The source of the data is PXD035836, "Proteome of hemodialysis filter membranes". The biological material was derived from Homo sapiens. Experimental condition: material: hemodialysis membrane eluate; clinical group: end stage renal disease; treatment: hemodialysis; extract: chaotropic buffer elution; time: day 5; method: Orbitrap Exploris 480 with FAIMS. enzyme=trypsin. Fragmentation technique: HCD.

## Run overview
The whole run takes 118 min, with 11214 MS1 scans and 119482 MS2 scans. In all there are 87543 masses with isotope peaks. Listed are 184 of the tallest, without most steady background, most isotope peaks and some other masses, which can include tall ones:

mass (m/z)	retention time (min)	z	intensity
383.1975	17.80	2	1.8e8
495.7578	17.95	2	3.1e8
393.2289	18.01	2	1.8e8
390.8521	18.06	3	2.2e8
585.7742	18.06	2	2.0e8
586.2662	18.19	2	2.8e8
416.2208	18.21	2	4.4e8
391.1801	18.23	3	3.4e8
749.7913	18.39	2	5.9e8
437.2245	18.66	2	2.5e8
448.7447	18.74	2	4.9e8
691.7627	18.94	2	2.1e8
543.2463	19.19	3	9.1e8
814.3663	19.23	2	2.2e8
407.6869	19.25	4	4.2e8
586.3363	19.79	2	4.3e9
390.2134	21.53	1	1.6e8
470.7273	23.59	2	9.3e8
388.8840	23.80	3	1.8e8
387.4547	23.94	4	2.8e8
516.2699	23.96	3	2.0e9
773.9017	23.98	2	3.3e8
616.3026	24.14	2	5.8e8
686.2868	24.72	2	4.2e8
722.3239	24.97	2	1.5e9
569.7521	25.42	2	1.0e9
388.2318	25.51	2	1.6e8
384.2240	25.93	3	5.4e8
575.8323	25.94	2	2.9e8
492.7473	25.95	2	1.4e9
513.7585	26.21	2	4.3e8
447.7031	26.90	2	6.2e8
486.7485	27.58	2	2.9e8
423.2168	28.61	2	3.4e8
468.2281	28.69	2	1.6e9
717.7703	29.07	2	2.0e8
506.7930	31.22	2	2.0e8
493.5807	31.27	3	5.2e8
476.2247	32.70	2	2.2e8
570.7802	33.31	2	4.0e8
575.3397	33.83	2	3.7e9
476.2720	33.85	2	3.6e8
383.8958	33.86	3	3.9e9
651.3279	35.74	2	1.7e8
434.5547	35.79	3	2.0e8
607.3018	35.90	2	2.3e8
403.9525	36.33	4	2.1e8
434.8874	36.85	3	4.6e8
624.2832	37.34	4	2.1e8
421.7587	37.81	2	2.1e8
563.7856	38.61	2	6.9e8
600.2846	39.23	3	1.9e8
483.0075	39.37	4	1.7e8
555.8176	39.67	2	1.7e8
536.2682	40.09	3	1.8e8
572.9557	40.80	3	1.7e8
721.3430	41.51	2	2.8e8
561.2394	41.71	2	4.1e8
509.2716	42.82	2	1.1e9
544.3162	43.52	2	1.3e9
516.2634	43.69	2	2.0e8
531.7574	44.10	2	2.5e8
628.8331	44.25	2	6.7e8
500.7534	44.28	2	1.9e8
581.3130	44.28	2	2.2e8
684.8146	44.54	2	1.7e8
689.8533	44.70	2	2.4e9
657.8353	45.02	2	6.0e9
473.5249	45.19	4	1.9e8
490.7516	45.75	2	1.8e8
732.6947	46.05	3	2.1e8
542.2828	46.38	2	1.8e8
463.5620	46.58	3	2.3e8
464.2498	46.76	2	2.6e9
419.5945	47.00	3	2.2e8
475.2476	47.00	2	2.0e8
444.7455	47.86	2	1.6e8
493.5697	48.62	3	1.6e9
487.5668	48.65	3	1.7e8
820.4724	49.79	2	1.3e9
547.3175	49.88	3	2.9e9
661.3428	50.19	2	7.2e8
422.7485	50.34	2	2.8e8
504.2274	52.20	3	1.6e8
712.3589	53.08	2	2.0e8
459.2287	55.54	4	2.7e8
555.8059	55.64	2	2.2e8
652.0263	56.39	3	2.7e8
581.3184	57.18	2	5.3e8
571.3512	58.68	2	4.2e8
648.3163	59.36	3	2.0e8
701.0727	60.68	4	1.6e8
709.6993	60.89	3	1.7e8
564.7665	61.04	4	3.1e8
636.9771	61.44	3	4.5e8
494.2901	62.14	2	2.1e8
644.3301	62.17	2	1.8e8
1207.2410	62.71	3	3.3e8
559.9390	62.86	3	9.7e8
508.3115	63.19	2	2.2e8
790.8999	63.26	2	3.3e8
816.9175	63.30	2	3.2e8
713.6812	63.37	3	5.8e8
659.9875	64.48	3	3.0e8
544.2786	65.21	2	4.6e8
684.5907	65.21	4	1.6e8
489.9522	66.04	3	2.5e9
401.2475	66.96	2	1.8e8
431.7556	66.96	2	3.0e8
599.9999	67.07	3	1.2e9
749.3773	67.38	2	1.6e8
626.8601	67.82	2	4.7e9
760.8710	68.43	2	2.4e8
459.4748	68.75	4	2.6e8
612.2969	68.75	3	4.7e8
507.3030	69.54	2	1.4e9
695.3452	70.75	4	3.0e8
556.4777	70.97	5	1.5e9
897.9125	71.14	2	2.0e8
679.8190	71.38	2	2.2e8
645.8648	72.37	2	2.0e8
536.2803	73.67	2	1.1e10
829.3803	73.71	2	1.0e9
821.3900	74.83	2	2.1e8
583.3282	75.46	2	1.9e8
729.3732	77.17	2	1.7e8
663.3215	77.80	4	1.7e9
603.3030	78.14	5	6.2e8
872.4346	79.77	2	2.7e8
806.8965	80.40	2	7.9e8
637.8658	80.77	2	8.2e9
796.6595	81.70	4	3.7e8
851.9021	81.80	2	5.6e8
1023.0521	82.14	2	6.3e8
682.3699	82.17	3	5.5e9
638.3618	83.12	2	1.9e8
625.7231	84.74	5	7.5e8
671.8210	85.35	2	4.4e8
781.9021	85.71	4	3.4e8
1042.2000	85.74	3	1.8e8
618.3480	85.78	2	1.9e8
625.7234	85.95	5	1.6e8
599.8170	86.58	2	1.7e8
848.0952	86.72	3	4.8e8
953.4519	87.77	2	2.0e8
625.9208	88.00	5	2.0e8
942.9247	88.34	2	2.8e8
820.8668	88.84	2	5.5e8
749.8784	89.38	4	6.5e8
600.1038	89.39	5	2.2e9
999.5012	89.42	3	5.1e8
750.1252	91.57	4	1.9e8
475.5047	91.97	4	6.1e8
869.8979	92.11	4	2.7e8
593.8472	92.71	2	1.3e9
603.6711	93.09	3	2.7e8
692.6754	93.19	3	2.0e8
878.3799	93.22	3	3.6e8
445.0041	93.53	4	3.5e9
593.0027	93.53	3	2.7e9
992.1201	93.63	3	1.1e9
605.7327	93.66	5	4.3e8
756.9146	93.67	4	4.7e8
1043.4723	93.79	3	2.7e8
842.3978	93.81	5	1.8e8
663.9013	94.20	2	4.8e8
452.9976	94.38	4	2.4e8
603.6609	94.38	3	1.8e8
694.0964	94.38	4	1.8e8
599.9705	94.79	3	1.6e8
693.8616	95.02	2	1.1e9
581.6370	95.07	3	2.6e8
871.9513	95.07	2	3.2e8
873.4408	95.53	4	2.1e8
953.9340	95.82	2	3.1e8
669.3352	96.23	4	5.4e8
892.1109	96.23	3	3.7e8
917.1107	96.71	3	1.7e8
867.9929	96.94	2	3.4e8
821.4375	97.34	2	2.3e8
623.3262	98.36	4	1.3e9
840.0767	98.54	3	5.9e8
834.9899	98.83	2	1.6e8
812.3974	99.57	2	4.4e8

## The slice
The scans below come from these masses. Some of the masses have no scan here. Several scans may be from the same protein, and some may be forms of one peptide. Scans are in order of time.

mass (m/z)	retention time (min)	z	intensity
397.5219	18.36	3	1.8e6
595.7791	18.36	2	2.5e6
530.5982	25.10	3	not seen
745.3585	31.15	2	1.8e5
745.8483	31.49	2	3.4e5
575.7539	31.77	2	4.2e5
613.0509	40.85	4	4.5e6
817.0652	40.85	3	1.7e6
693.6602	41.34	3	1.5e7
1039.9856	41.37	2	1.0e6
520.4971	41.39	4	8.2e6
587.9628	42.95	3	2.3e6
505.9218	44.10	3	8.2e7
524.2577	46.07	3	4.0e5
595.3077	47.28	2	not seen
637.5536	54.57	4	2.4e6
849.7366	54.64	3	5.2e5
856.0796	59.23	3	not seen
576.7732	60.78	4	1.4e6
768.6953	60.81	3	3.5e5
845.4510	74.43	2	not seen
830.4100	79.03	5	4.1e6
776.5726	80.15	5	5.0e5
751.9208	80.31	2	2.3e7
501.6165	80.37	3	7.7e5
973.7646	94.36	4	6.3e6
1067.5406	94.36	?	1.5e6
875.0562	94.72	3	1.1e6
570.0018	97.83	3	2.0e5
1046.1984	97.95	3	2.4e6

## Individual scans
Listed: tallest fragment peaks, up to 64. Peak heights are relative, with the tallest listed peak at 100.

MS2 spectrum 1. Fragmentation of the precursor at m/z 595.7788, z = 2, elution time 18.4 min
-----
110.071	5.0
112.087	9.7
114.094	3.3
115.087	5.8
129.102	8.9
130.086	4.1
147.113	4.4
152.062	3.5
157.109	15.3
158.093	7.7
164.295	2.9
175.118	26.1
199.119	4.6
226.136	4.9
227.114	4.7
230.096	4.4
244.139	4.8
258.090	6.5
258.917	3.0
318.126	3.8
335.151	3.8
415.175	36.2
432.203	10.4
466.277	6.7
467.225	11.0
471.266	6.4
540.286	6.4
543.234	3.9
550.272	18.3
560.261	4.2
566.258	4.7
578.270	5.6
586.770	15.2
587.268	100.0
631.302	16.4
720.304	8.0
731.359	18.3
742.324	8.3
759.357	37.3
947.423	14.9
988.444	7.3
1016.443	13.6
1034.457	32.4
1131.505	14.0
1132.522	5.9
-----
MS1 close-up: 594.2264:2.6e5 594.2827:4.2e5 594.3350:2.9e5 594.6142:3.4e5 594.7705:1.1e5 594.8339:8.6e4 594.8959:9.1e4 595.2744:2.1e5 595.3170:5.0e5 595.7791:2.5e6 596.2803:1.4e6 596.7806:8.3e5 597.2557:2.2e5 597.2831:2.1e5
Top candidate: RSGGLC[Carbamidomethyl]QPC[Carbamidomethyl]R
ID confidence: 99%
Not ruled out: none found
From: Properdin (CFP, P27918)
Marked peaks: y1 = 175.118 | y2 = 335.151 | y3 = 432.203 | y4 = 560.261 | y5 = 720.304 | y8 = 947.423 | y9 = 1034.457 | b2 = 244.139 | b5 = 471.266 | b6 = 631.302 | b7 = 759.357 | b9 = 1016.443 | y1-H2O = 157.109 | y1-NH3 = 158.093 | y2-NH3 = 318.126 | y3-NH3 = 415.175 | y4-NH3 = 543.234 | b2-NH3 = 227.114 | b7-NH3 = 742.324 | a7 = 731.359 | a9 = 988.444 | parent-H2O++ = 586.770 | parent-NH3++ = 587.268 | internal-PC[Carbamidomethyl]-CO = 230.096 | internal-PC[Carbamidomethyl] = 258.090 | imm R-NH3 = 112.087

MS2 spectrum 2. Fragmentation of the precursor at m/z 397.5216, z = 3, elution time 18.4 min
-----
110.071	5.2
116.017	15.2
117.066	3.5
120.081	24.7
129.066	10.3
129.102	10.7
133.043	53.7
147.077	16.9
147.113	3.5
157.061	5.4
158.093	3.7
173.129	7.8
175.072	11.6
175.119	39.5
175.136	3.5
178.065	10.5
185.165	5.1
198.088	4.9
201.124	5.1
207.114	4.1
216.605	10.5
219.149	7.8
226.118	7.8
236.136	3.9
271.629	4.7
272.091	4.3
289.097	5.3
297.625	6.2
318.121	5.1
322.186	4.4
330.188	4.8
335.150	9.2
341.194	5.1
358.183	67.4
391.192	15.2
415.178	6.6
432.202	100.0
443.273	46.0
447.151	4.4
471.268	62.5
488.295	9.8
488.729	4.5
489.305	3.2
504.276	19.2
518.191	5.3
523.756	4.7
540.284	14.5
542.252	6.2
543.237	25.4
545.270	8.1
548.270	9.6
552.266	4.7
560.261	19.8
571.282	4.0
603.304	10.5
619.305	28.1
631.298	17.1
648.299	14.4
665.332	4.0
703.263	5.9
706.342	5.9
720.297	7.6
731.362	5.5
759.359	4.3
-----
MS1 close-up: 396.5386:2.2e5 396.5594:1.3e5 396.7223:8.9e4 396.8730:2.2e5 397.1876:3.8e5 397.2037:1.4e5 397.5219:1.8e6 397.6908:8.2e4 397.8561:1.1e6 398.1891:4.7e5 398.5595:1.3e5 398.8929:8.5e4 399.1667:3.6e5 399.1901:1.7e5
The same neutral mass as scan 1, in a different charge state and at about the same time. Recurring here: scan 1's b5, b6, b7, y1, y2, y3, y4 and y5.
Top candidate: RSGGLC[Carbamidomethyl]QPC[Carbamidomethyl]R
ID confidence: 99%
Not ruled out: none found
From: Properdin (CFP, P27918)
Marked peaks: y1 = 175.119 | y2 = 335.150 | y3 = 432.202 | y3++ = 216.605 | y4 = 560.261 | y5 = 720.297 | b4 = 358.183 | b5 = 471.268 | b5++ = 236.136 | b6 = 631.298 | b7 = 759.359 | y1-NH3 = 158.093 | y2-NH3 = 318.121 | y3-NH3 = 415.178 | y4-H2O = 542.252 | y4-NH3 = 543.237 | y5-NH3 = 703.263 | a4 = 330.188 | a5 = 443.273 | a6 = 603.304 | a7 = 731.362 | internal-QP = 226.118 | internal-C[Carbamidomethyl]Q = 289.097 | imm C(cam) = 133.043

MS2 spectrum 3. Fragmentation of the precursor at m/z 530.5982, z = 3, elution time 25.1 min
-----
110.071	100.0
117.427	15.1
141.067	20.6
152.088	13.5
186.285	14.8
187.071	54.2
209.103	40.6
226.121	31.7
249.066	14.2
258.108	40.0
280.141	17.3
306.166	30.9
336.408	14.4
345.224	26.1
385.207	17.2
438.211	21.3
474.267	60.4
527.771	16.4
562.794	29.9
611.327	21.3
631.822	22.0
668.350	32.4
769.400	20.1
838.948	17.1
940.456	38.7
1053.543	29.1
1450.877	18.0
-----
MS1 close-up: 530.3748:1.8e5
Top candidate: GEAAHALGNTGHEIGR
ID confidence: 99%
Not ruled out: none found
From: Dermokine (DMKN, Q6E0U4)
Marked peaks: y3 = 345.224 | y4 = 474.267 | y5 = 611.327 | y5++ = 306.166 | y6 = 668.350 | y7 = 769.400 | y7++ = 385.207 | y9 = 940.456 | y10 = 1053.543 | y11++ = 562.794 | b2 = 187.071 | b3 = 258.108 | internal-AH = 209.103 | internal-AAH = 280.141 | imm H = 110.071

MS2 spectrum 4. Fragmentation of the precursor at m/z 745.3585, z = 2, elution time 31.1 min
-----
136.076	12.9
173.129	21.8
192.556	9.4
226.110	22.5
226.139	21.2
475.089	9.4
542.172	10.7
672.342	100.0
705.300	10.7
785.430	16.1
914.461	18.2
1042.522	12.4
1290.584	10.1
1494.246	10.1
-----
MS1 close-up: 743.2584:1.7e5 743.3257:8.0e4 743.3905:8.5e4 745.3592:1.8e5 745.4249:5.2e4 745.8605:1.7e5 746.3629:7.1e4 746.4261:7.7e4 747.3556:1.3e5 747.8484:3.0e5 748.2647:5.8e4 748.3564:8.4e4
Top candidate: SISC[Carbamidomethyl]QEIPGQQSR
ID confidence: 90%
Not ruled out: none found
From: Properdin (CFP, P27918)
Marked peaks: y6 = 672.342 | y7 = 785.430 | y8 = 914.461 | y9 = 1042.522 | b6 = 705.300 | a2 = 173.129

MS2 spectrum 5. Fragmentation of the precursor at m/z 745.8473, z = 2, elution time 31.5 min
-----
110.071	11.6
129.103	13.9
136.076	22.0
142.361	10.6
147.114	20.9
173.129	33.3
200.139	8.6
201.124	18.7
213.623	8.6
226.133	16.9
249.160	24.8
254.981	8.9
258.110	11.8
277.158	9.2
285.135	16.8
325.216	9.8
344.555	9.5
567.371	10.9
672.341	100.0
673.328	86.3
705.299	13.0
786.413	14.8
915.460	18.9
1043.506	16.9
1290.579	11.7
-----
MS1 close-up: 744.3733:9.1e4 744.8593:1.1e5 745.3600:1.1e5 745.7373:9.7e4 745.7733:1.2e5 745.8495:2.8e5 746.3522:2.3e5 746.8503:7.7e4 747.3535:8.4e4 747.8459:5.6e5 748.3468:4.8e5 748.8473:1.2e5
Top candidate: SISC[Carbamidomethyl]QEIPGQ[Deamidated]QSR
ID confidence: 45%
Not ruled out: SISC[Carbamidomethyl]QEIPGQQ[Deamidated]SR (prob. 40%)
From: Properdin (CFP, P27918)
Marked peaks (best match): y6 = 673.328 | y7 = 786.413 | y8 = 915.460 | y9 = 1043.506 | y11 = 1290.579 | b2 = 201.124 | a2 = 173.129 | internal-QE = 258.110

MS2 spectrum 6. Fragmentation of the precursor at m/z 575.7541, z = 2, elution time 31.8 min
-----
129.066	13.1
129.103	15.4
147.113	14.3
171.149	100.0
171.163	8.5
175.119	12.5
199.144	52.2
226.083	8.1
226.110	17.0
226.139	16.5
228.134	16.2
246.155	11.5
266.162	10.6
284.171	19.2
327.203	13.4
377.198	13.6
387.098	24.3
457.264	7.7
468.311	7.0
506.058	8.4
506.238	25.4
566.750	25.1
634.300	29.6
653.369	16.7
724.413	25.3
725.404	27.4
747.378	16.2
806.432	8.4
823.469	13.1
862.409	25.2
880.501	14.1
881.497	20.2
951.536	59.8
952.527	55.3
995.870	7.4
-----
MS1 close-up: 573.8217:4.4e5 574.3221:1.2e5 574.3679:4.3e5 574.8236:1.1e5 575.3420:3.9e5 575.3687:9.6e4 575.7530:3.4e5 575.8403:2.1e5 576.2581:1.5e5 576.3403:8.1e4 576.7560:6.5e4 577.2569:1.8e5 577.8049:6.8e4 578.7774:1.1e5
Top candidate: QC[Carbamidomethyl]DLQEMAR
ID confidence: 99%
Not ruled out: none found
From: Integrin alpha-IIb (ITGA2B, P08514)
Marked peaks: y1 = 175.119 | y2 = 246.155 | y3 = 377.198 | y4 = 506.238 | y5 = 634.300 | y6 = 747.378 | y7 = 862.409 | b3-NH3 = 387.098 | parent-H2O++ = 566.750

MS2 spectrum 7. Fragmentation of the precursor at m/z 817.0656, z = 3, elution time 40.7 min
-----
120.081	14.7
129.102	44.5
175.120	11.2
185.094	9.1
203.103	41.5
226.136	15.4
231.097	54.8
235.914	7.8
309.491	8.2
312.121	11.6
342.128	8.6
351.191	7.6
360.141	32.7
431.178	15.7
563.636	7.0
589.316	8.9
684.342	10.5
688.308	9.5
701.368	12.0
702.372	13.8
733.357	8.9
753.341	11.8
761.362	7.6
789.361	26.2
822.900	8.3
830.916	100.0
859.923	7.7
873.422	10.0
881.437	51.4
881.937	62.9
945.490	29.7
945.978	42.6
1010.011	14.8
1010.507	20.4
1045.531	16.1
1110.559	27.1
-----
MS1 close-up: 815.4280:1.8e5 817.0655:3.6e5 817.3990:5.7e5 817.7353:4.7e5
Top candidate: TEEAEKTPVGSC[Carbamidomethyl]FLAQPESGRR
ID confidence: 90%
Not ruled out: none found
From: Integrin alpha-IIb (ITGA2B, P08514)
Marked peaks: y1 = 175.120 | y6 = 701.368 | y6++ = 351.191 | y15++ = 830.916 | y16++ = 881.437 | y17++ = 945.490 | y18++ = 1010.011 | y19++ = 1045.531 | b2 = 231.097 | b3 = 360.141 | b4 = 431.178 | b6 = 688.308 | b7 = 789.361 | y6-NH3 = 684.342 | b3-H2O = 342.128 | a2 = 203.103 | imm F = 120.081 | y16++ isotope = 881.937 | y18++ isotope = 1010.507

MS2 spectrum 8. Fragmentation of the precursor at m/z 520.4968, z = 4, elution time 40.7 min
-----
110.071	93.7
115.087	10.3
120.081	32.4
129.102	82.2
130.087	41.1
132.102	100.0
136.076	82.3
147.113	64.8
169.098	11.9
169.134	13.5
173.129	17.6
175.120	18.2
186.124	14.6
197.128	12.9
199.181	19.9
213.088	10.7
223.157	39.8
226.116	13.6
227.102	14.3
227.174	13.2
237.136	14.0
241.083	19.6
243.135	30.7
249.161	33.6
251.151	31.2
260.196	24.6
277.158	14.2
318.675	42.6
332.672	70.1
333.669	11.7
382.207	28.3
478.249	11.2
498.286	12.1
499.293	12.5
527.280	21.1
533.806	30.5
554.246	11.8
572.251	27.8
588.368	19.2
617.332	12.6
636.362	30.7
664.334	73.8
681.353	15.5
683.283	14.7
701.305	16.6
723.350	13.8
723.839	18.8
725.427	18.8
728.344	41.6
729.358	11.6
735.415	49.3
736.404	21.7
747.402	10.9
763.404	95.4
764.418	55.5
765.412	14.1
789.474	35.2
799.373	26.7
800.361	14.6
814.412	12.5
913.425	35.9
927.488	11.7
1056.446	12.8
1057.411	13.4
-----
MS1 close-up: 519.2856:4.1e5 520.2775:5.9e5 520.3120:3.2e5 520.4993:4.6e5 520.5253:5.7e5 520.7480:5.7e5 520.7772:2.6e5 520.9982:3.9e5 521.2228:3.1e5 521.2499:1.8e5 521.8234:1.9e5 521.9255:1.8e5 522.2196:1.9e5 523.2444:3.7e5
Top candidate: RPC[Carbamidomethyl]LHVPAC[Carbamidomethyl]KDPEEEEL
ID confidence: 90%
Not ruled out: none found
From: Properdin (CFP, P27918)
Marked peaks: y1 = 132.102 | y15++ = 913.425 | b4 = 527.280 | b5 = 664.334 | b5++ = 332.672 | b6 = 763.404 | b6++ = 382.207 | y2-H2O = 243.135 | b2-NH3 = 237.136 | internal-PAC[Carbamidomethyl]KD = 572.251 | imm H = 110.071

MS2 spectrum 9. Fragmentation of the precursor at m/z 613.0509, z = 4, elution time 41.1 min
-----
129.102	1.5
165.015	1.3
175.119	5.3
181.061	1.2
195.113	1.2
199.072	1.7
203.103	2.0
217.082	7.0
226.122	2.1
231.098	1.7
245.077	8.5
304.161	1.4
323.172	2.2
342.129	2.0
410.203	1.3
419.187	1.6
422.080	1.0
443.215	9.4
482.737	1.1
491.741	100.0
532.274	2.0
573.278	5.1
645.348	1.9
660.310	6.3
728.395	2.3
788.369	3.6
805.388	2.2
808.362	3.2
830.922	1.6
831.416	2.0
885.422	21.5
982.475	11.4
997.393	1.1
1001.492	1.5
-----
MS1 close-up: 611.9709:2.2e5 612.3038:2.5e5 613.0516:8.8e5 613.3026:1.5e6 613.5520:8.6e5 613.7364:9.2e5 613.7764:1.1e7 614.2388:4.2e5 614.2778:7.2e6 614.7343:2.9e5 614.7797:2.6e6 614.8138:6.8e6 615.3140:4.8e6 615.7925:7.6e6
Same neutral mass as scan 7, at another charge and at about the same time. Recurring here: that scan's b2, y1 and y15++.
Top candidate: TEEAEKTPVGSC[Carbamidomethyl]FLAQPESGRR
ID confidence: 60%
Not ruled out: none found
From: Integrin alpha-IIb (ITGA2B, P08514), if the peptide is right
Marked peaks: y1 = 175.119 | y15++ = 830.922 | b2 = 231.098 | y18-NH3++ = 1001.492 | b3-H2O = 342.129 | a2 = 203.103 | y15++ isotope = 831.416

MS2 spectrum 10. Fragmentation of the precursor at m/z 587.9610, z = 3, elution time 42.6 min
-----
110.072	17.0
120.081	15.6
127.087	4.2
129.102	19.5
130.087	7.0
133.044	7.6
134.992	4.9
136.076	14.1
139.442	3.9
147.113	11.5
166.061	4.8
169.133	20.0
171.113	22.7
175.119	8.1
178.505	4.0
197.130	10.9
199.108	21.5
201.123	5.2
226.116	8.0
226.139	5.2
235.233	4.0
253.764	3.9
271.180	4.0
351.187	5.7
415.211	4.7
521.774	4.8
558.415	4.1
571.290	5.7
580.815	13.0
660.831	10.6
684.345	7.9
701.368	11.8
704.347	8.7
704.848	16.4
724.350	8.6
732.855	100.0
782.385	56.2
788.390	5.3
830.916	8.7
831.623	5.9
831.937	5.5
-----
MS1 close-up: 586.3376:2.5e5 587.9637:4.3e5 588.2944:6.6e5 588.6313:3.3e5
Compared with scan 7, this peptide measures about 687.31 Da lighter. Recurring here: scan 7's y1, y6, y6++ and y15++.
Top candidate: TPVGSC[Carbamidomethyl]FLAQPESGRR
ID confidence: 99%
Not ruled out: none found
From: Integrin alpha-IIb (ITGA2B, P08514)
Marked peaks: y1 = 175.119 | y6 = 701.368 | y6++ = 351.187 | y7++ = 415.211 | y10++ = 580.815 | y11++ = 660.831 | y12++ = 704.347 | y13++ = 732.855 | y14++ = 782.385 | y15++ = 830.916 | b2 = 199.108 | y6-NH3 = 684.345 | y13-NH3++ = 724.350 | a2 = 171.113 | internal-PV-CO = 169.133 | internal-PV = 197.130 | imm F = 120.081 | imm C(cam) = 133.044

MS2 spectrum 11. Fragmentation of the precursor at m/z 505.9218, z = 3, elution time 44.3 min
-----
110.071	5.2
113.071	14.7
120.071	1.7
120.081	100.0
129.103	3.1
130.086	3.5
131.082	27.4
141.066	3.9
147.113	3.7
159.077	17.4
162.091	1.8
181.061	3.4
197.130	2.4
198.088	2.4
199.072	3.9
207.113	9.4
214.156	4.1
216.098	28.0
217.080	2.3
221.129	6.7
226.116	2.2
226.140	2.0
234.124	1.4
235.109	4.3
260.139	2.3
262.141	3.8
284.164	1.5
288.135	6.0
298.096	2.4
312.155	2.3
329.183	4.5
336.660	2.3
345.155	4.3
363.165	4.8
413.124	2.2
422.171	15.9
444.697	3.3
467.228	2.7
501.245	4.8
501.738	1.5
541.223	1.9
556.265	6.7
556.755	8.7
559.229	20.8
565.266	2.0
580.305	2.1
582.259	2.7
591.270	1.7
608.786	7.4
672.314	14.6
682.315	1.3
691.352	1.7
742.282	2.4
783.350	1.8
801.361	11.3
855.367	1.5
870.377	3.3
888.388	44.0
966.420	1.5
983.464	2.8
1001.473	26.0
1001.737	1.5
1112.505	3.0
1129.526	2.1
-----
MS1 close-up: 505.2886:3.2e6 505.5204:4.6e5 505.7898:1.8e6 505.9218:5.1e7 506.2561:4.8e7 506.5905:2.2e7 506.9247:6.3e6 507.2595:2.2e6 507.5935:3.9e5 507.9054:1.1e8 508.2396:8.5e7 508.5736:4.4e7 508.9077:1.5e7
Top candidate: PAFAKLSELHC[Carbamidomethyl]DK
ID confidence: 90%
Not ruled out: none found
From: Hemoglobin subunit epsilon (HBE1, P02100) (or a close relative)
Marked peaks: y1 = 147.113 | y2 = 262.141 | y3 = 422.171 | y4 = 559.229 | y5 = 672.314 | y5++ = 336.660 | y6 = 801.361 | y7 = 888.388 | y7++ = 444.697 | y8 = 1001.473 | y8++ = 501.245 | y1-H2O = 129.103 | y1-NH3 = 130.086 | y4-H2O = 541.223 | y6-H2O = 783.350 | y7-H2O = 870.377 | y8-H2O = 983.464 | internal-HC[Carbamidomethyl] = 298.096 | internal-HC[Carbamidomethyl]D = 413.124 | internal-SELH = 467.228 | imm H = 110.071 | imm F = 120.081

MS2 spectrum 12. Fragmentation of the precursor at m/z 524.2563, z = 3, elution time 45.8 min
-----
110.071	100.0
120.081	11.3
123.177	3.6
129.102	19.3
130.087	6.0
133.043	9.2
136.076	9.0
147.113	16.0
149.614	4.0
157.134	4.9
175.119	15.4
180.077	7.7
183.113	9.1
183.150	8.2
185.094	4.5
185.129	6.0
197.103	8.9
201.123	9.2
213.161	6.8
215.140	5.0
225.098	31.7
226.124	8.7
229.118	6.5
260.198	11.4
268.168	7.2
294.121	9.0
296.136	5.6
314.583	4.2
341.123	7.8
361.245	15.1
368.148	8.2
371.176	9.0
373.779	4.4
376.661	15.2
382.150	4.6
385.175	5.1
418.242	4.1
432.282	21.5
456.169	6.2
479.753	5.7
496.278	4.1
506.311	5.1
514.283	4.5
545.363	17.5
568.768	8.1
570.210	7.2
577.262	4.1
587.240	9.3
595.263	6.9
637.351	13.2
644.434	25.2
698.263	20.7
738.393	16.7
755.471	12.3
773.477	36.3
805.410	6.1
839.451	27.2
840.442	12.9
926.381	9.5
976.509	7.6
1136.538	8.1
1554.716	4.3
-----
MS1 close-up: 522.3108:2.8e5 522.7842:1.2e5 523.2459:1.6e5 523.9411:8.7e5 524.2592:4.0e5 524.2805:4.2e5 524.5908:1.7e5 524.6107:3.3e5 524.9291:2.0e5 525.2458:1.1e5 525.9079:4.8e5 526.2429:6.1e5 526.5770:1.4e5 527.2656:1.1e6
Top candidate: HSPIC[Carbamidomethyl]HTTMAFLR
ID confidence: 90%
Not ruled out: none found
From: Integrin alpha-IIb (ITGA2B, P08514)
Marked peaks: y1 = 175.119 | y4 = 506.311 | y5 = 637.351 | y6 = 738.393 | y7 = 839.451 | y8 = 976.509 | y9 = 1136.538 | y9++ = 568.768 | b2 = 225.098 | b5 = 595.263 | y3-NH3 = 418.242 | y8-H2O++ = 479.753 | b5-H2O = 577.262 | a2 = 197.103 | internal-PIC[Carbamidomethyl] = 371.176 | imm H = 110.071 | imm F = 120.081 | imm C(cam) = 133.043
Likely co-fragmented peptide: GTHC[Carbamidomethyl]NQVEVIATLK, charge 3, m/z 523.94; its peaks: y1 = 147.113 | y2 = 260.198 | b3 = 296.136 | y3 = 361.245 | y4 = 432.282 | b4 = 456.169 | b5 = 570.210 | y6 = 644.434 | y7 = 773.477 | b8 = 926.381

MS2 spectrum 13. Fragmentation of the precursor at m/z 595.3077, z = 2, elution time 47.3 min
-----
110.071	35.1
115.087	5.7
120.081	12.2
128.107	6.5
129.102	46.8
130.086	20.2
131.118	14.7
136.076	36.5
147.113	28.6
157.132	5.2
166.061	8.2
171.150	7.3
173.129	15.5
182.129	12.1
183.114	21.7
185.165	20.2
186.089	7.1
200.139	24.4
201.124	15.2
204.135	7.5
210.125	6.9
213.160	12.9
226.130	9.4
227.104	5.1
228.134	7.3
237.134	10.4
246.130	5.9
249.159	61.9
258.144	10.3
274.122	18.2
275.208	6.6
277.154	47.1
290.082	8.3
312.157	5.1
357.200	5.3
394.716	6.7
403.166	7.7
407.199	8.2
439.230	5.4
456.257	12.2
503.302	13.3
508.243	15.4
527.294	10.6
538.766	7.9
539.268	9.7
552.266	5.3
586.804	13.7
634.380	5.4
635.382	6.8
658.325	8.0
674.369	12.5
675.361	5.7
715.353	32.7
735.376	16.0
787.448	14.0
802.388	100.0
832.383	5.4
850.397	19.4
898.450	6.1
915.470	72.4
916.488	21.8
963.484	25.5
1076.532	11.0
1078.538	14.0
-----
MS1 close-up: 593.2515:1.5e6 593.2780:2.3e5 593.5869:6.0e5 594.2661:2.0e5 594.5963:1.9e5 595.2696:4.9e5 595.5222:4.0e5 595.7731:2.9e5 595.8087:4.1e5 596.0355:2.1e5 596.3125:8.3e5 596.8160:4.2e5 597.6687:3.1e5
Top candidate: LC[Carbamidomethyl]ELGNPMKK
ID confidence: 99%
Not ruled out: none found
From: Integrin alpha-IIb (ITGA2B, P08514)
Marked peaks: y1 = 147.113 | y2 = 275.208 | y4 = 503.302 | y6 = 674.369 | y7 = 787.448 | y8 = 916.488 | y9 = 1076.532 | y9++ = 538.766 | b2 = 274.122 | b3 = 403.166 | y1-H2O = 129.102 | y1-NH3 = 130.086 | a2 = 246.130 | y9++ isotope = 539.268

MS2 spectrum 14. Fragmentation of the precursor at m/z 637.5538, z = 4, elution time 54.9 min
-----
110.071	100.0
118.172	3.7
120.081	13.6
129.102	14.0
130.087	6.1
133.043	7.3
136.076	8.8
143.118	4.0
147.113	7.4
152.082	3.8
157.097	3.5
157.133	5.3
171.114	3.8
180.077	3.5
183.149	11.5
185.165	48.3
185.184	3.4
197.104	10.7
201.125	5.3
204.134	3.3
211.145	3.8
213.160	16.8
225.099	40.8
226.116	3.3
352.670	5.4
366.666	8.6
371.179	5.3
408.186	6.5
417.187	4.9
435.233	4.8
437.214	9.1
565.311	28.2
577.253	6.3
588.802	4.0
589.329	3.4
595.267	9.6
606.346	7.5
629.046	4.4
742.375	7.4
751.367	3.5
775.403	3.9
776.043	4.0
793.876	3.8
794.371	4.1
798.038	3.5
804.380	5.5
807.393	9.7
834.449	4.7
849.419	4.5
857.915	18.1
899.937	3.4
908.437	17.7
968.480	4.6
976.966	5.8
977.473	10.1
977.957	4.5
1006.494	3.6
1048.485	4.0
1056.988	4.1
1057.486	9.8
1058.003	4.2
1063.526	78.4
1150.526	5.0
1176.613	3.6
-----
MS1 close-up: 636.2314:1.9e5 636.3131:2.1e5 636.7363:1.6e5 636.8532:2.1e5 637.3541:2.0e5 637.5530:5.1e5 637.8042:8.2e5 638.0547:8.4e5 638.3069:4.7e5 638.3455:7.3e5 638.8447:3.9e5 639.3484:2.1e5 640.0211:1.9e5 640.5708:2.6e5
Relative to scan 12, this peptide measures about 976.44 Da heavier. The peaks in common include scan 12's b2 and b5. Shifted by that mass, divided by the ion's charge: scan 12's y9++ to 1056.988 (y17++ here).
Top candidate: HSPIC[Carbamidomethyl]HTTMAFLRDEADFRDK
ID confidence: 90%
Not ruled out: none found
From: Integrin alpha-IIb (ITGA2B, P08514)
Marked peaks: y1 = 147.113 | y4 = 565.311 | y6 = 751.367 | y13++ = 807.393 | y14++ = 857.915 | y15++ = 908.437 | y16++ = 976.966 | y17++ = 1056.988 | b2 = 225.099 | b4 = 435.233 | b5 = 595.267 | b6++ = 366.666 | b7++ = 417.187 | y1-H2O = 129.102 | y1-NH3 = 130.087 | y15-NH3++ = 899.937 | b5-H2O = 577.253 | b7-H2O++ = 408.186 | a2 = 197.104 | internal-PI-CO = 183.149 | internal-PI = 211.145 | imm H = 110.071 | imm F = 120.081 | imm C(cam) = 133.043 | y16++ isotope = 977.473 | y17++ isotope = 1057.486

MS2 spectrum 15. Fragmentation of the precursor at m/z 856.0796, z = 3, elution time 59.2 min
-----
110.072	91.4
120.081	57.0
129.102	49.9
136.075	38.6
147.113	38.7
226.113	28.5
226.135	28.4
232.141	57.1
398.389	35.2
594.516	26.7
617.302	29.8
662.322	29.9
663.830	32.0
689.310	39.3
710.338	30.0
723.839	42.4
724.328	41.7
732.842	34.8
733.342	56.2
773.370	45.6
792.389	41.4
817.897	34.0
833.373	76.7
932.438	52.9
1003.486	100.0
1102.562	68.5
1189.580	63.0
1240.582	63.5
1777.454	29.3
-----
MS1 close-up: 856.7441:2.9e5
Top candidate: LRGEQMASYFGHSVAVTDVNGDGR
ID confidence: 90%
Not ruled out: none found
From: Integrin alpha-IIb (ITGA2B, P08514)
Marked peaks: y2 = 232.141 | y6 = 617.302 | y8 = 833.373 | y9 = 932.438 | y10 = 1003.486 | y11 = 1102.562 | y12 = 1189.580 | y13++ = 663.830 | b11 = 1240.582 | b12++ = 689.310 | b13++ = 732.842 | b15++ = 817.897 | b13-H2O++ = 723.839 | b13-NH3++ = 724.328 | b14-H2O++ = 773.370 | imm H = 110.072 | imm F = 120.081 | imm Y = 136.075 | b13++ isotope = 733.342

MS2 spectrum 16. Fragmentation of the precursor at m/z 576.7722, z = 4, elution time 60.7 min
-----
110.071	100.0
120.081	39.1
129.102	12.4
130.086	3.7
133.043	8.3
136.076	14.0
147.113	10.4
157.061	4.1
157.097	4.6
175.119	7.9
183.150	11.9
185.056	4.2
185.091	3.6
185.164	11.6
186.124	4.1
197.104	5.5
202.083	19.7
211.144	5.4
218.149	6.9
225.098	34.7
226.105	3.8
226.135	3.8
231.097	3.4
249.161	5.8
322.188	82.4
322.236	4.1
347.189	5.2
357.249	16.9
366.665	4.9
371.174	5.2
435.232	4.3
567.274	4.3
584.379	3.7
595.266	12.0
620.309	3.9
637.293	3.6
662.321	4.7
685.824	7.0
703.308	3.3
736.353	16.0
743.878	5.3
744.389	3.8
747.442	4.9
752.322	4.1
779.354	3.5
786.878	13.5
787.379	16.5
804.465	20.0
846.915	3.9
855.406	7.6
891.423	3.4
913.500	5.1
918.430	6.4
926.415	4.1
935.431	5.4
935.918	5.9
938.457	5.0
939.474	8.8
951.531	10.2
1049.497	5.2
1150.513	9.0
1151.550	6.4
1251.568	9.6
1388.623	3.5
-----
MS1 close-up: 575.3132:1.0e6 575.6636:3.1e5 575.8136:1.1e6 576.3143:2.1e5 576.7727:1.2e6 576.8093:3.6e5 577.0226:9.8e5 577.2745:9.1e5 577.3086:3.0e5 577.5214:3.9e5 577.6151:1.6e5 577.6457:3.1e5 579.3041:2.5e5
Against scan 14, the neutral mass is about 243.13 Da lighter. The peaks in common include that scan's b2, b4, b5 and b6++. Moved by the same mass, divided by the ion's charge: scan 14's y4 to 322.188 (y2 here), y13++ to 685.824 (y11++ here), y14++ to 736.353 (y12++ here), y15++ to 786.878 (y13++ here), y16++ to 855.406 (y14++ here).
Top candidate: HSPIC[Carbamidomethyl]HTTMAFLRDEADFR
ID confidence: 99%
Not ruled out: none found
From: Integrin alpha-IIb (ITGA2B, P08514)
Marked peaks: y1 = 175.119 | y2 = 322.188 | y5 = 637.293 | y6 = 752.322 | y10++ = 620.309 | y11++ = 685.824 | y12++ = 736.353 | y13++ = 786.878 | y14++ = 855.406 | y15++ = 935.431 | b2 = 225.098 | b4 = 435.232 | b5 = 595.266 | b6++ = 366.665 | y9-NH3 = 1151.550 | y15-H2O++ = 926.415 | a2 = 197.104 | a5 = 567.274 | internal-SP-CO = 157.097 | internal-PI-CO = 183.150 | internal-SP = 185.091 | internal-PI = 211.144 | internal-PIC[Carbamidomethyl] = 371.174 | imm H = 110.071 | imm F = 120.081 | imm C(cam) = 133.043 | y13++ isotope = 787.379
Likely co-fragmented peptide: SNFGYNIPLK, charge 2, m/z 576.81; its peaks: y1 = 147.113 | b2 = 202.083 | y3 = 357.249 | y5 = 584.379 | y6 = 747.442 | y7 = 804.465 | y8 = 951.531

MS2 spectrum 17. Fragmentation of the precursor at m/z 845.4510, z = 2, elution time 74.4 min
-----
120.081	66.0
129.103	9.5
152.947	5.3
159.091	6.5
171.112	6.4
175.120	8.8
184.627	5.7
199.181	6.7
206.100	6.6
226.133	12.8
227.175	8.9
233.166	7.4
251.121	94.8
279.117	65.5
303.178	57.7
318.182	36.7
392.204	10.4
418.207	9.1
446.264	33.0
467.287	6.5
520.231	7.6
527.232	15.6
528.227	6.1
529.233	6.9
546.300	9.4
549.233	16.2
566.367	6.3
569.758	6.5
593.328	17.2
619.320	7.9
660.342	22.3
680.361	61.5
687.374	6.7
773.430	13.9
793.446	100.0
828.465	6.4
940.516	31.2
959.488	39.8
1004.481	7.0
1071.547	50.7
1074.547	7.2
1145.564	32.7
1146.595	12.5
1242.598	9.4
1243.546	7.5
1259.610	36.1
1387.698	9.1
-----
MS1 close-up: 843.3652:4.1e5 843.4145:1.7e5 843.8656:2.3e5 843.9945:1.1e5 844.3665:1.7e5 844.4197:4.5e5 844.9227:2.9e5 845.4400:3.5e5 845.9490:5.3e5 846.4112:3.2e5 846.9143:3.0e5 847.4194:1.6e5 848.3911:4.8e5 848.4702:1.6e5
Top candidate: LGFINWDAINKDQR
ID confidence: 90%
Not ruled out: none found
From: a variant or close relative of Dermokine (DMKN, Q6E0U4)
Marked peaks: y1 = 175.120 | y2 = 303.178 | y3 = 418.207 | y4 = 546.300 | y5 = 660.342 | y6 = 773.430 | y8 = 959.488 | y9 = 1145.564 | y10 = 1259.610 | b2 = 171.112 | b3 = 318.182 | b12 = 1387.698 | y10-NH3 = 1242.598 | imm F = 120.081 | imm W = 159.091

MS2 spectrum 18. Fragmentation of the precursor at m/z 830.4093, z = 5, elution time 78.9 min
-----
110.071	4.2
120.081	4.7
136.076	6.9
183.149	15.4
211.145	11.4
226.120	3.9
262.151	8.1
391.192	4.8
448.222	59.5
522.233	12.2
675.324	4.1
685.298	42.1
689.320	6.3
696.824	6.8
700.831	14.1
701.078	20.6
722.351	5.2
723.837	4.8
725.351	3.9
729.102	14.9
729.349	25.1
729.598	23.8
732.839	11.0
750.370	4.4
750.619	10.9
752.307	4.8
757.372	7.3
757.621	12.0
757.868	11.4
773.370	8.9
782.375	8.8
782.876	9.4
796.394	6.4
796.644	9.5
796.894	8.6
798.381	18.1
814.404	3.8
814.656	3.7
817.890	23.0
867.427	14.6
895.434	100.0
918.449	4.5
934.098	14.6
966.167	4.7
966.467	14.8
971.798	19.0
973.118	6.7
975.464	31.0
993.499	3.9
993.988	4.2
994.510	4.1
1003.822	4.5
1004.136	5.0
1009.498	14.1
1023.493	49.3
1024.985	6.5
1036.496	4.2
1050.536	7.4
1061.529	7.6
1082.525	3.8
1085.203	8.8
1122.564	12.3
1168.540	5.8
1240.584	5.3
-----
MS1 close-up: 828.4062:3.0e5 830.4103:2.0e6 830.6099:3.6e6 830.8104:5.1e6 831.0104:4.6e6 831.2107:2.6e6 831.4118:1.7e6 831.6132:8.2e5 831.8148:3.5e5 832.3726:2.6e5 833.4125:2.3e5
Compared with scan 15, this peptide measures about 1581.79 Da heavier. Recurring here: scan 15's b11, b12++, b13++ and b15++.
Top candidate: LRGEQMASYFGHSVAVTDVNGDGRHDLLVGAPLYMESR
ID confidence: 99%
Not ruled out: none found
From: Integrin alpha-IIb (ITGA2B, P08514)
Marked peaks: y2 = 262.151 | y3 = 391.192 | y4 = 522.233 | y5 = 685.298 | y6 = 798.381 | y7 = 895.434 | y7++ = 448.222 | y8 = 966.467 | y9 = 1023.493 | y10 = 1122.564 | y18++ = 993.499 | b9 = 1036.496 | b11 = 1240.584 | b12++ = 689.320 | b13++ = 732.839 | b14++ = 782.375 | b15++ = 817.890 | b16++ = 867.427 | b18++ = 975.464 | b19++ = 1024.985 | b26+++ = 934.098 | b27+++ = 971.798 | b28+++ = 1009.498 | b30+++ = 1061.529 | b31+++ = 1085.203 | b13-H2O++ = 723.837 | b14-H2O++ = 773.370 | internal-PL-CO = 183.149 | internal-PL = 211.145 | internal-GAP = 226.120 | imm H = 110.071 | imm F = 120.081 | imm Y = 136.076 | b14++ isotope = 782.876

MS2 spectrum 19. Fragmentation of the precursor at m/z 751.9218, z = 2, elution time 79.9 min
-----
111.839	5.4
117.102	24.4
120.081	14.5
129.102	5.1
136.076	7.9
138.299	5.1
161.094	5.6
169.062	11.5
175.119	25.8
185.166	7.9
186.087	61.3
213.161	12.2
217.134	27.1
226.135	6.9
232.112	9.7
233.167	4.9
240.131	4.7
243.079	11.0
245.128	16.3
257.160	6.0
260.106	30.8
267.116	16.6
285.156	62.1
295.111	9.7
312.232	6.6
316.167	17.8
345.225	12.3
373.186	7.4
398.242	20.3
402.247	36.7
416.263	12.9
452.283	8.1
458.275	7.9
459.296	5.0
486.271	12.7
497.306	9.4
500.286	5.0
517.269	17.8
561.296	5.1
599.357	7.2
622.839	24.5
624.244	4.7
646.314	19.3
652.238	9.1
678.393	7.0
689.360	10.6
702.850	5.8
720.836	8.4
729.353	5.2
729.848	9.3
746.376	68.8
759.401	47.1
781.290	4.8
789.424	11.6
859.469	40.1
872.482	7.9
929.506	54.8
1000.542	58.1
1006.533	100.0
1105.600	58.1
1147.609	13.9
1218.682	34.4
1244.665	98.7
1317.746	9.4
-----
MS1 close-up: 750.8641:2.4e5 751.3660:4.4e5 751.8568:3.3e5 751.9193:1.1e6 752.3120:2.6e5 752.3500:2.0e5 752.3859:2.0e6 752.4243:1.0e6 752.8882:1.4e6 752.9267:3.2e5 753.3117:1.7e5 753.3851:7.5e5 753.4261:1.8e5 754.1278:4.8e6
Top candidate: GQVLVFLGQSEGLR
ID confidence: 99%
Not ruled out: none found
From: Integrin alpha-IIb (ITGA2B, P08514)
Marked peaks: y1 = 175.119 | y3 = 345.225 | y5 = 561.296 | y6 = 689.360 | y7 = 746.376 | y8 = 859.469 | y9 = 1006.533 | y10 = 1105.600 | y11 = 1218.682 | y12 = 1317.746 | b2 = 186.087 | b3 = 285.156 | b4 = 398.242 | b5 = 497.306 | y7-NH3 = 729.353 | b2-NH3 = 169.062 | a3 = 257.160 | internal-VL-CO = 185.166 | internal-VL = 213.161 | internal-VLVF = 459.296 | imm F = 120.081

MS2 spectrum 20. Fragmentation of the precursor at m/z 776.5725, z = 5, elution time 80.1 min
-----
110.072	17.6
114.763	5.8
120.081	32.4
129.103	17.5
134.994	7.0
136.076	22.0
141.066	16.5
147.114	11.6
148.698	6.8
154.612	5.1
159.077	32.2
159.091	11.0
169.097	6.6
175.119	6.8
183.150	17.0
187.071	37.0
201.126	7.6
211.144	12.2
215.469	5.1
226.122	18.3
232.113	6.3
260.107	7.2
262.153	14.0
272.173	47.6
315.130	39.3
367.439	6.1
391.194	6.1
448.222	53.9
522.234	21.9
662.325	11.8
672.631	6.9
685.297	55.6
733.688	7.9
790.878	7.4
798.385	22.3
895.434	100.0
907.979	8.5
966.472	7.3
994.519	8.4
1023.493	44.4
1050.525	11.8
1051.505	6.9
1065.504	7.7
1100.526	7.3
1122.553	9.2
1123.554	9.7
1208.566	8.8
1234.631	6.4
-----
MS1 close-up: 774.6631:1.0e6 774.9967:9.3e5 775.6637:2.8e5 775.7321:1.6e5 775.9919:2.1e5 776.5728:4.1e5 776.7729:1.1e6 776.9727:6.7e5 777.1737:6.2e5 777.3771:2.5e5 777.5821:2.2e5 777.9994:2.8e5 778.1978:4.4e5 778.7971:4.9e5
Compared with scan 18, the neutral mass is about 269.18 Da lighter. Shared peaks include scan 18's y4, y5, y6, y7, y7++, y8, y9 and y10.
Top candidate: GEQMASYFGHSVAVTDVNGDGRHDLLVGAPLYMESR
ID confidence: 90%
Not ruled out: none found
From: Integrin alpha-IIb (ITGA2B, P08514)
Marked peaks: y1 = 175.119 | y2 = 262.153 | y3 = 391.194 | y4 = 522.234 | y5 = 685.297 | y6 = 798.385 | y7 = 895.434 | y7++ = 448.222 | y8 = 966.472 | y9 = 1023.493 | y10 = 1122.553 | y19++ = 1050.525 | b2 = 187.071 | b3 = 315.130 | b31+++ = 1065.504 | a2 = 159.077 | internal-AP = 169.097 | internal-PL-CO = 183.150 | internal-PL = 211.144 | internal-QM-CO = 232.113 | internal-QM = 260.107 | imm H = 110.072 | imm F = 120.081 | imm Y = 136.076 | y10 isotope = 1123.554

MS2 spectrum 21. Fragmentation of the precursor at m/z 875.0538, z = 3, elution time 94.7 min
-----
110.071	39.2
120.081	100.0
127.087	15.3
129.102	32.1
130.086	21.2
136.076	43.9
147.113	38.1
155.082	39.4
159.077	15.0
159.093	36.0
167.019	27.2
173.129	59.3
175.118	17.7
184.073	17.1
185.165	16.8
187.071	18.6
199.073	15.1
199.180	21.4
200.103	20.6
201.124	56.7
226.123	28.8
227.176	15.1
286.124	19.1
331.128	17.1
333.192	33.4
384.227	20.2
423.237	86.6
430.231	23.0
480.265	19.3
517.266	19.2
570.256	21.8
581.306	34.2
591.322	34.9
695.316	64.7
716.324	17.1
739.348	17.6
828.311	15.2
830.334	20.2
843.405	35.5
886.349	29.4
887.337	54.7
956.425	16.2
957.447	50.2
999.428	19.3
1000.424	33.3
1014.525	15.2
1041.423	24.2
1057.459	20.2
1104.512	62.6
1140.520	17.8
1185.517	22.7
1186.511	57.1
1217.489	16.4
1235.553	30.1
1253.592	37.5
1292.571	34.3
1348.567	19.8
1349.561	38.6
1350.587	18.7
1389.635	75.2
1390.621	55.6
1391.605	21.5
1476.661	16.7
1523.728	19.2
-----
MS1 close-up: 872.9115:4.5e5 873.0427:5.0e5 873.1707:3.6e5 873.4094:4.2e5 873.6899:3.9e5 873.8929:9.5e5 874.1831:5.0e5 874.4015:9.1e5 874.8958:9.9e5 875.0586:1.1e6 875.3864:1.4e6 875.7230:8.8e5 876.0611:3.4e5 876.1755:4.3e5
Top candidate: GSGESGIQNSETSPGMFNFDTFWK
ID confidence: 99%
Not ruled out: none found
From: Dermokine (DMKN, Q6E0U4)
Marked peaks: y1 = 147.113 | y2 = 333.192 | y3 = 480.265 | y4 = 581.306 | y6 = 843.405 | y7 = 957.447 | y8 = 1104.512 | y9 = 1235.553 | y10 = 1292.571 | y11 = 1389.635 | y11++ = 695.316 | y12 = 1476.661 | b4 = 331.128 | b8 = 716.324 | y1-H2O = 129.102 | y1-NH3 = 130.086 | b3-H2O = 184.073 | b7-H2O = 570.256 | b13-NH3 = 1217.489 | internal-PGM = 286.124 | imm F = 120.081 | imm W = 159.093

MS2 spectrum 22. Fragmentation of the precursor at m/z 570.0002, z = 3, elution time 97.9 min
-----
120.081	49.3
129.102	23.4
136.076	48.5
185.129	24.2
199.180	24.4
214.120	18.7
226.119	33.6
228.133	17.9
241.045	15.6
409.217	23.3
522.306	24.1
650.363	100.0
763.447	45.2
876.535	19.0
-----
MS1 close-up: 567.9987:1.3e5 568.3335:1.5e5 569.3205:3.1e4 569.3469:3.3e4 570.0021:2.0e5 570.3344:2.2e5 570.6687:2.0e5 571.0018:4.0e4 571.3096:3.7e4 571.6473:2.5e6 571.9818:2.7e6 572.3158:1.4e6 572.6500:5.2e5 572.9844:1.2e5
Top candidate: LATFVTQALIQLYAR
ID confidence: 90%
Not ruled out: none found
From: Exportin-7 (XPO7, Q9UIA9)
Marked peaks: y3 = 409.217 | y4 = 522.306 | y5 = 650.363 | y6 = 763.447 | y7 = 876.535 | b2 = 185.129 | imm F = 120.081 | imm Y = 136.076

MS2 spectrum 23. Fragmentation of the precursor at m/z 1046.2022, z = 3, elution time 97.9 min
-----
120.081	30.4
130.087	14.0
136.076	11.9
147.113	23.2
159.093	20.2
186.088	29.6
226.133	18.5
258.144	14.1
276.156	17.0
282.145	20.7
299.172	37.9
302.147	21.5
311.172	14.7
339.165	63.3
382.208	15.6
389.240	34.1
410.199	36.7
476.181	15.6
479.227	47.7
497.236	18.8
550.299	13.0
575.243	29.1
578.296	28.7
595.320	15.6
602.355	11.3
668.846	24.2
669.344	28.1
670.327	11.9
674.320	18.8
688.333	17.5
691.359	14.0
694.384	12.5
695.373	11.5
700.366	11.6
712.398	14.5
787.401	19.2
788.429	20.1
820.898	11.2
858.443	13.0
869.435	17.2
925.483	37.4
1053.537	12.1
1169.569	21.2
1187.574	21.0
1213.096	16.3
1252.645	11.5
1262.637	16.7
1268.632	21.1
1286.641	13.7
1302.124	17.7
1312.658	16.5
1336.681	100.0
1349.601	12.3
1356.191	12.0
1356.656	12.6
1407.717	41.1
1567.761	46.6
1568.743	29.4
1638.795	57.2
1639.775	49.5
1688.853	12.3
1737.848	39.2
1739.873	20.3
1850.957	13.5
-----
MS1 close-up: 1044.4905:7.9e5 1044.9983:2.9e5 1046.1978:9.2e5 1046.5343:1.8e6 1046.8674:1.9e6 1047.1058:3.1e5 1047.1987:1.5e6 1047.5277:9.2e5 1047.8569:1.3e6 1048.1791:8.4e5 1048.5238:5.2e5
Top candidate: QGLGASVVSWSDVIVAC[Carbamidomethyl]APWQHWNVLEK
ID confidence: 99%
Not ruled out: none found
From: Integrin alpha-IIb (ITGA2B, P08514)
Marked peaks: y1 = 147.113 | y2 = 276.156 | y3 = 389.240 | y5 = 602.355 | y6 = 788.429 | y7 = 925.483 | y8 = 1053.537 | y10 = 1336.681 | y10++ = 668.846 | y11 = 1407.717 | y12 = 1567.761 | y13 = 1638.795 | y14 = 1737.848 | y14++ = 869.435 | y15 = 1850.957 | y19++ = 1169.569 | y20++ = 1213.096 | y21++ = 1262.637 | b2 = 186.088 | b3 = 299.172 | b8 = 712.398 | b12 = 1187.574 | b13 = 1286.641 | y1-NH3 = 130.087 | y2-H2O = 258.144 | b3-NH3 = 282.145 | b4-NH3 = 339.165 | b5-NH3 = 410.199 | b6-NH3 = 497.236 | b7-H2O = 595.320 | b8-H2O = 694.384 | b8-NH3 = 695.373 | b13-H2O = 1268.632 | internal-SWSD = 476.181 | imm W = 159.093 | y10++ isotope = 669.344

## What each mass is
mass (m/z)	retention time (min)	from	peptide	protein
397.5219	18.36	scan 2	RSGGLC[Carbamidomethyl]QPC[Carbamidomethyl]R	CFP
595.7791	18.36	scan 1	RSGGLC[Carbamidomethyl]QPC[Carbamidomethyl]R	CFP
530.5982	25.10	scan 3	GEAAHALGNTGHEIGR	DMKN
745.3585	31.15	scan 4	SISC[Carbamidomethyl]QEIPGQQSR	CFP
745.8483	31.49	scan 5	SISC[Carbamidomethyl]QEIPGQ[Deamidated]QSR (site uncertain)	CFP
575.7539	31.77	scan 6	QC[Carbamidomethyl]DLQEMAR	ITGA2B
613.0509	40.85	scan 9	TEEAEKTPVGSC[Carbamidomethyl]FLAQPESGRR (uncertain)	ITGA2B, if the peptide is right
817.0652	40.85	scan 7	TEEAEKTPVGSC[Carbamidomethyl]FLAQPESGRR	ITGA2B
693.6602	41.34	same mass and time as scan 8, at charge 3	RPC[Carbamidomethyl]LHVPAC[Carbamidomethyl]KDPEEEEL	CFP
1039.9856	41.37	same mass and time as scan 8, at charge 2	RPC[Carbamidomethyl]LHVPAC[Carbamidomethyl]KDPEEEEL	CFP
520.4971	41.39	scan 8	RPC[Carbamidomethyl]LHVPAC[Carbamidomethyl]KDPEEEEL	CFP
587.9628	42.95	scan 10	TPVGSC[Carbamidomethyl]FLAQPESGRR	ITGA2B
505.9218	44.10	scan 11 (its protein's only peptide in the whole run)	PAFAKLSELHC[Carbamidomethyl]DK	HBE1 (or a close relative) (rests on one peptide)
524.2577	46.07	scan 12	HSPIC[Carbamidomethyl]HTTMAFLR	ITGA2B
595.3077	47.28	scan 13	LC[Carbamidomethyl]ELGNPMKK	ITGA2B
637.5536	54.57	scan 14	HSPIC[Carbamidomethyl]HTTMAFLRDEADFRDK	ITGA2B
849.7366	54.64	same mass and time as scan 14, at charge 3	HSPIC[Carbamidomethyl]HTTMAFLRDEADFRDK	ITGA2B
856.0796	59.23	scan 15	LRGEQMASYFGHSVAVTDVNGDGR	ITGA2B
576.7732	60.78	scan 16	HSPIC[Carbamidomethyl]HTTMAFLRDEADFR	ITGA2B
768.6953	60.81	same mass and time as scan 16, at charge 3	HSPIC[Carbamidomethyl]HTTMAFLRDEADFR	ITGA2B
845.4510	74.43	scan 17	LGFINWDAINKDQR	a variant or close relative of DMKN
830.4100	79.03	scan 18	LRGEQMASYFGHSVAVTDVNGDGRHDLLVGAPLYMESR	ITGA2B
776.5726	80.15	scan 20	GEQMASYFGHSVAVTDVNGDGRHDLLVGAPLYMESR	ITGA2B
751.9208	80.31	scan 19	GQVLVFLGQSEGLR	ITGA2B
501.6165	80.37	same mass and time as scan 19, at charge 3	GQVLVFLGQSEGLR	ITGA2B
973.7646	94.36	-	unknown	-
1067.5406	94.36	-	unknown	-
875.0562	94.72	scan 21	GSGESGIQNSETSPGMFNFDTFWK	DMKN
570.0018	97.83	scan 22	LATFVTQALIQLYAR	XPO7
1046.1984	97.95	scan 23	QGLGASVVSWSDVIVAC[Carbamidomethyl]APWQHWNVLEK	ITGA2B

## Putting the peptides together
- Scans 1, 2, 4, 5 and 8: 3 peptides of Properdin (CFP, P27918). These scans cover residues 67-76, 334-346 and 453-469 of its 469 residues.
- Scans 3, 17 and 21: 3 peptides of Dermokine (DMKN, Q6E0U4) or of its close relatives.
- Scans 6, 7, 10, 12, 13, 14, 15, 16, 18, 19, 20 and 23: 12 peptides of Integrin alpha-IIb (ITGA2B, P08514). These scans cover residues 122-171, 311-348, 418-431, 572-592, 717-726 and 920-928 of its 1039 residues. Scan 9 may belong here too.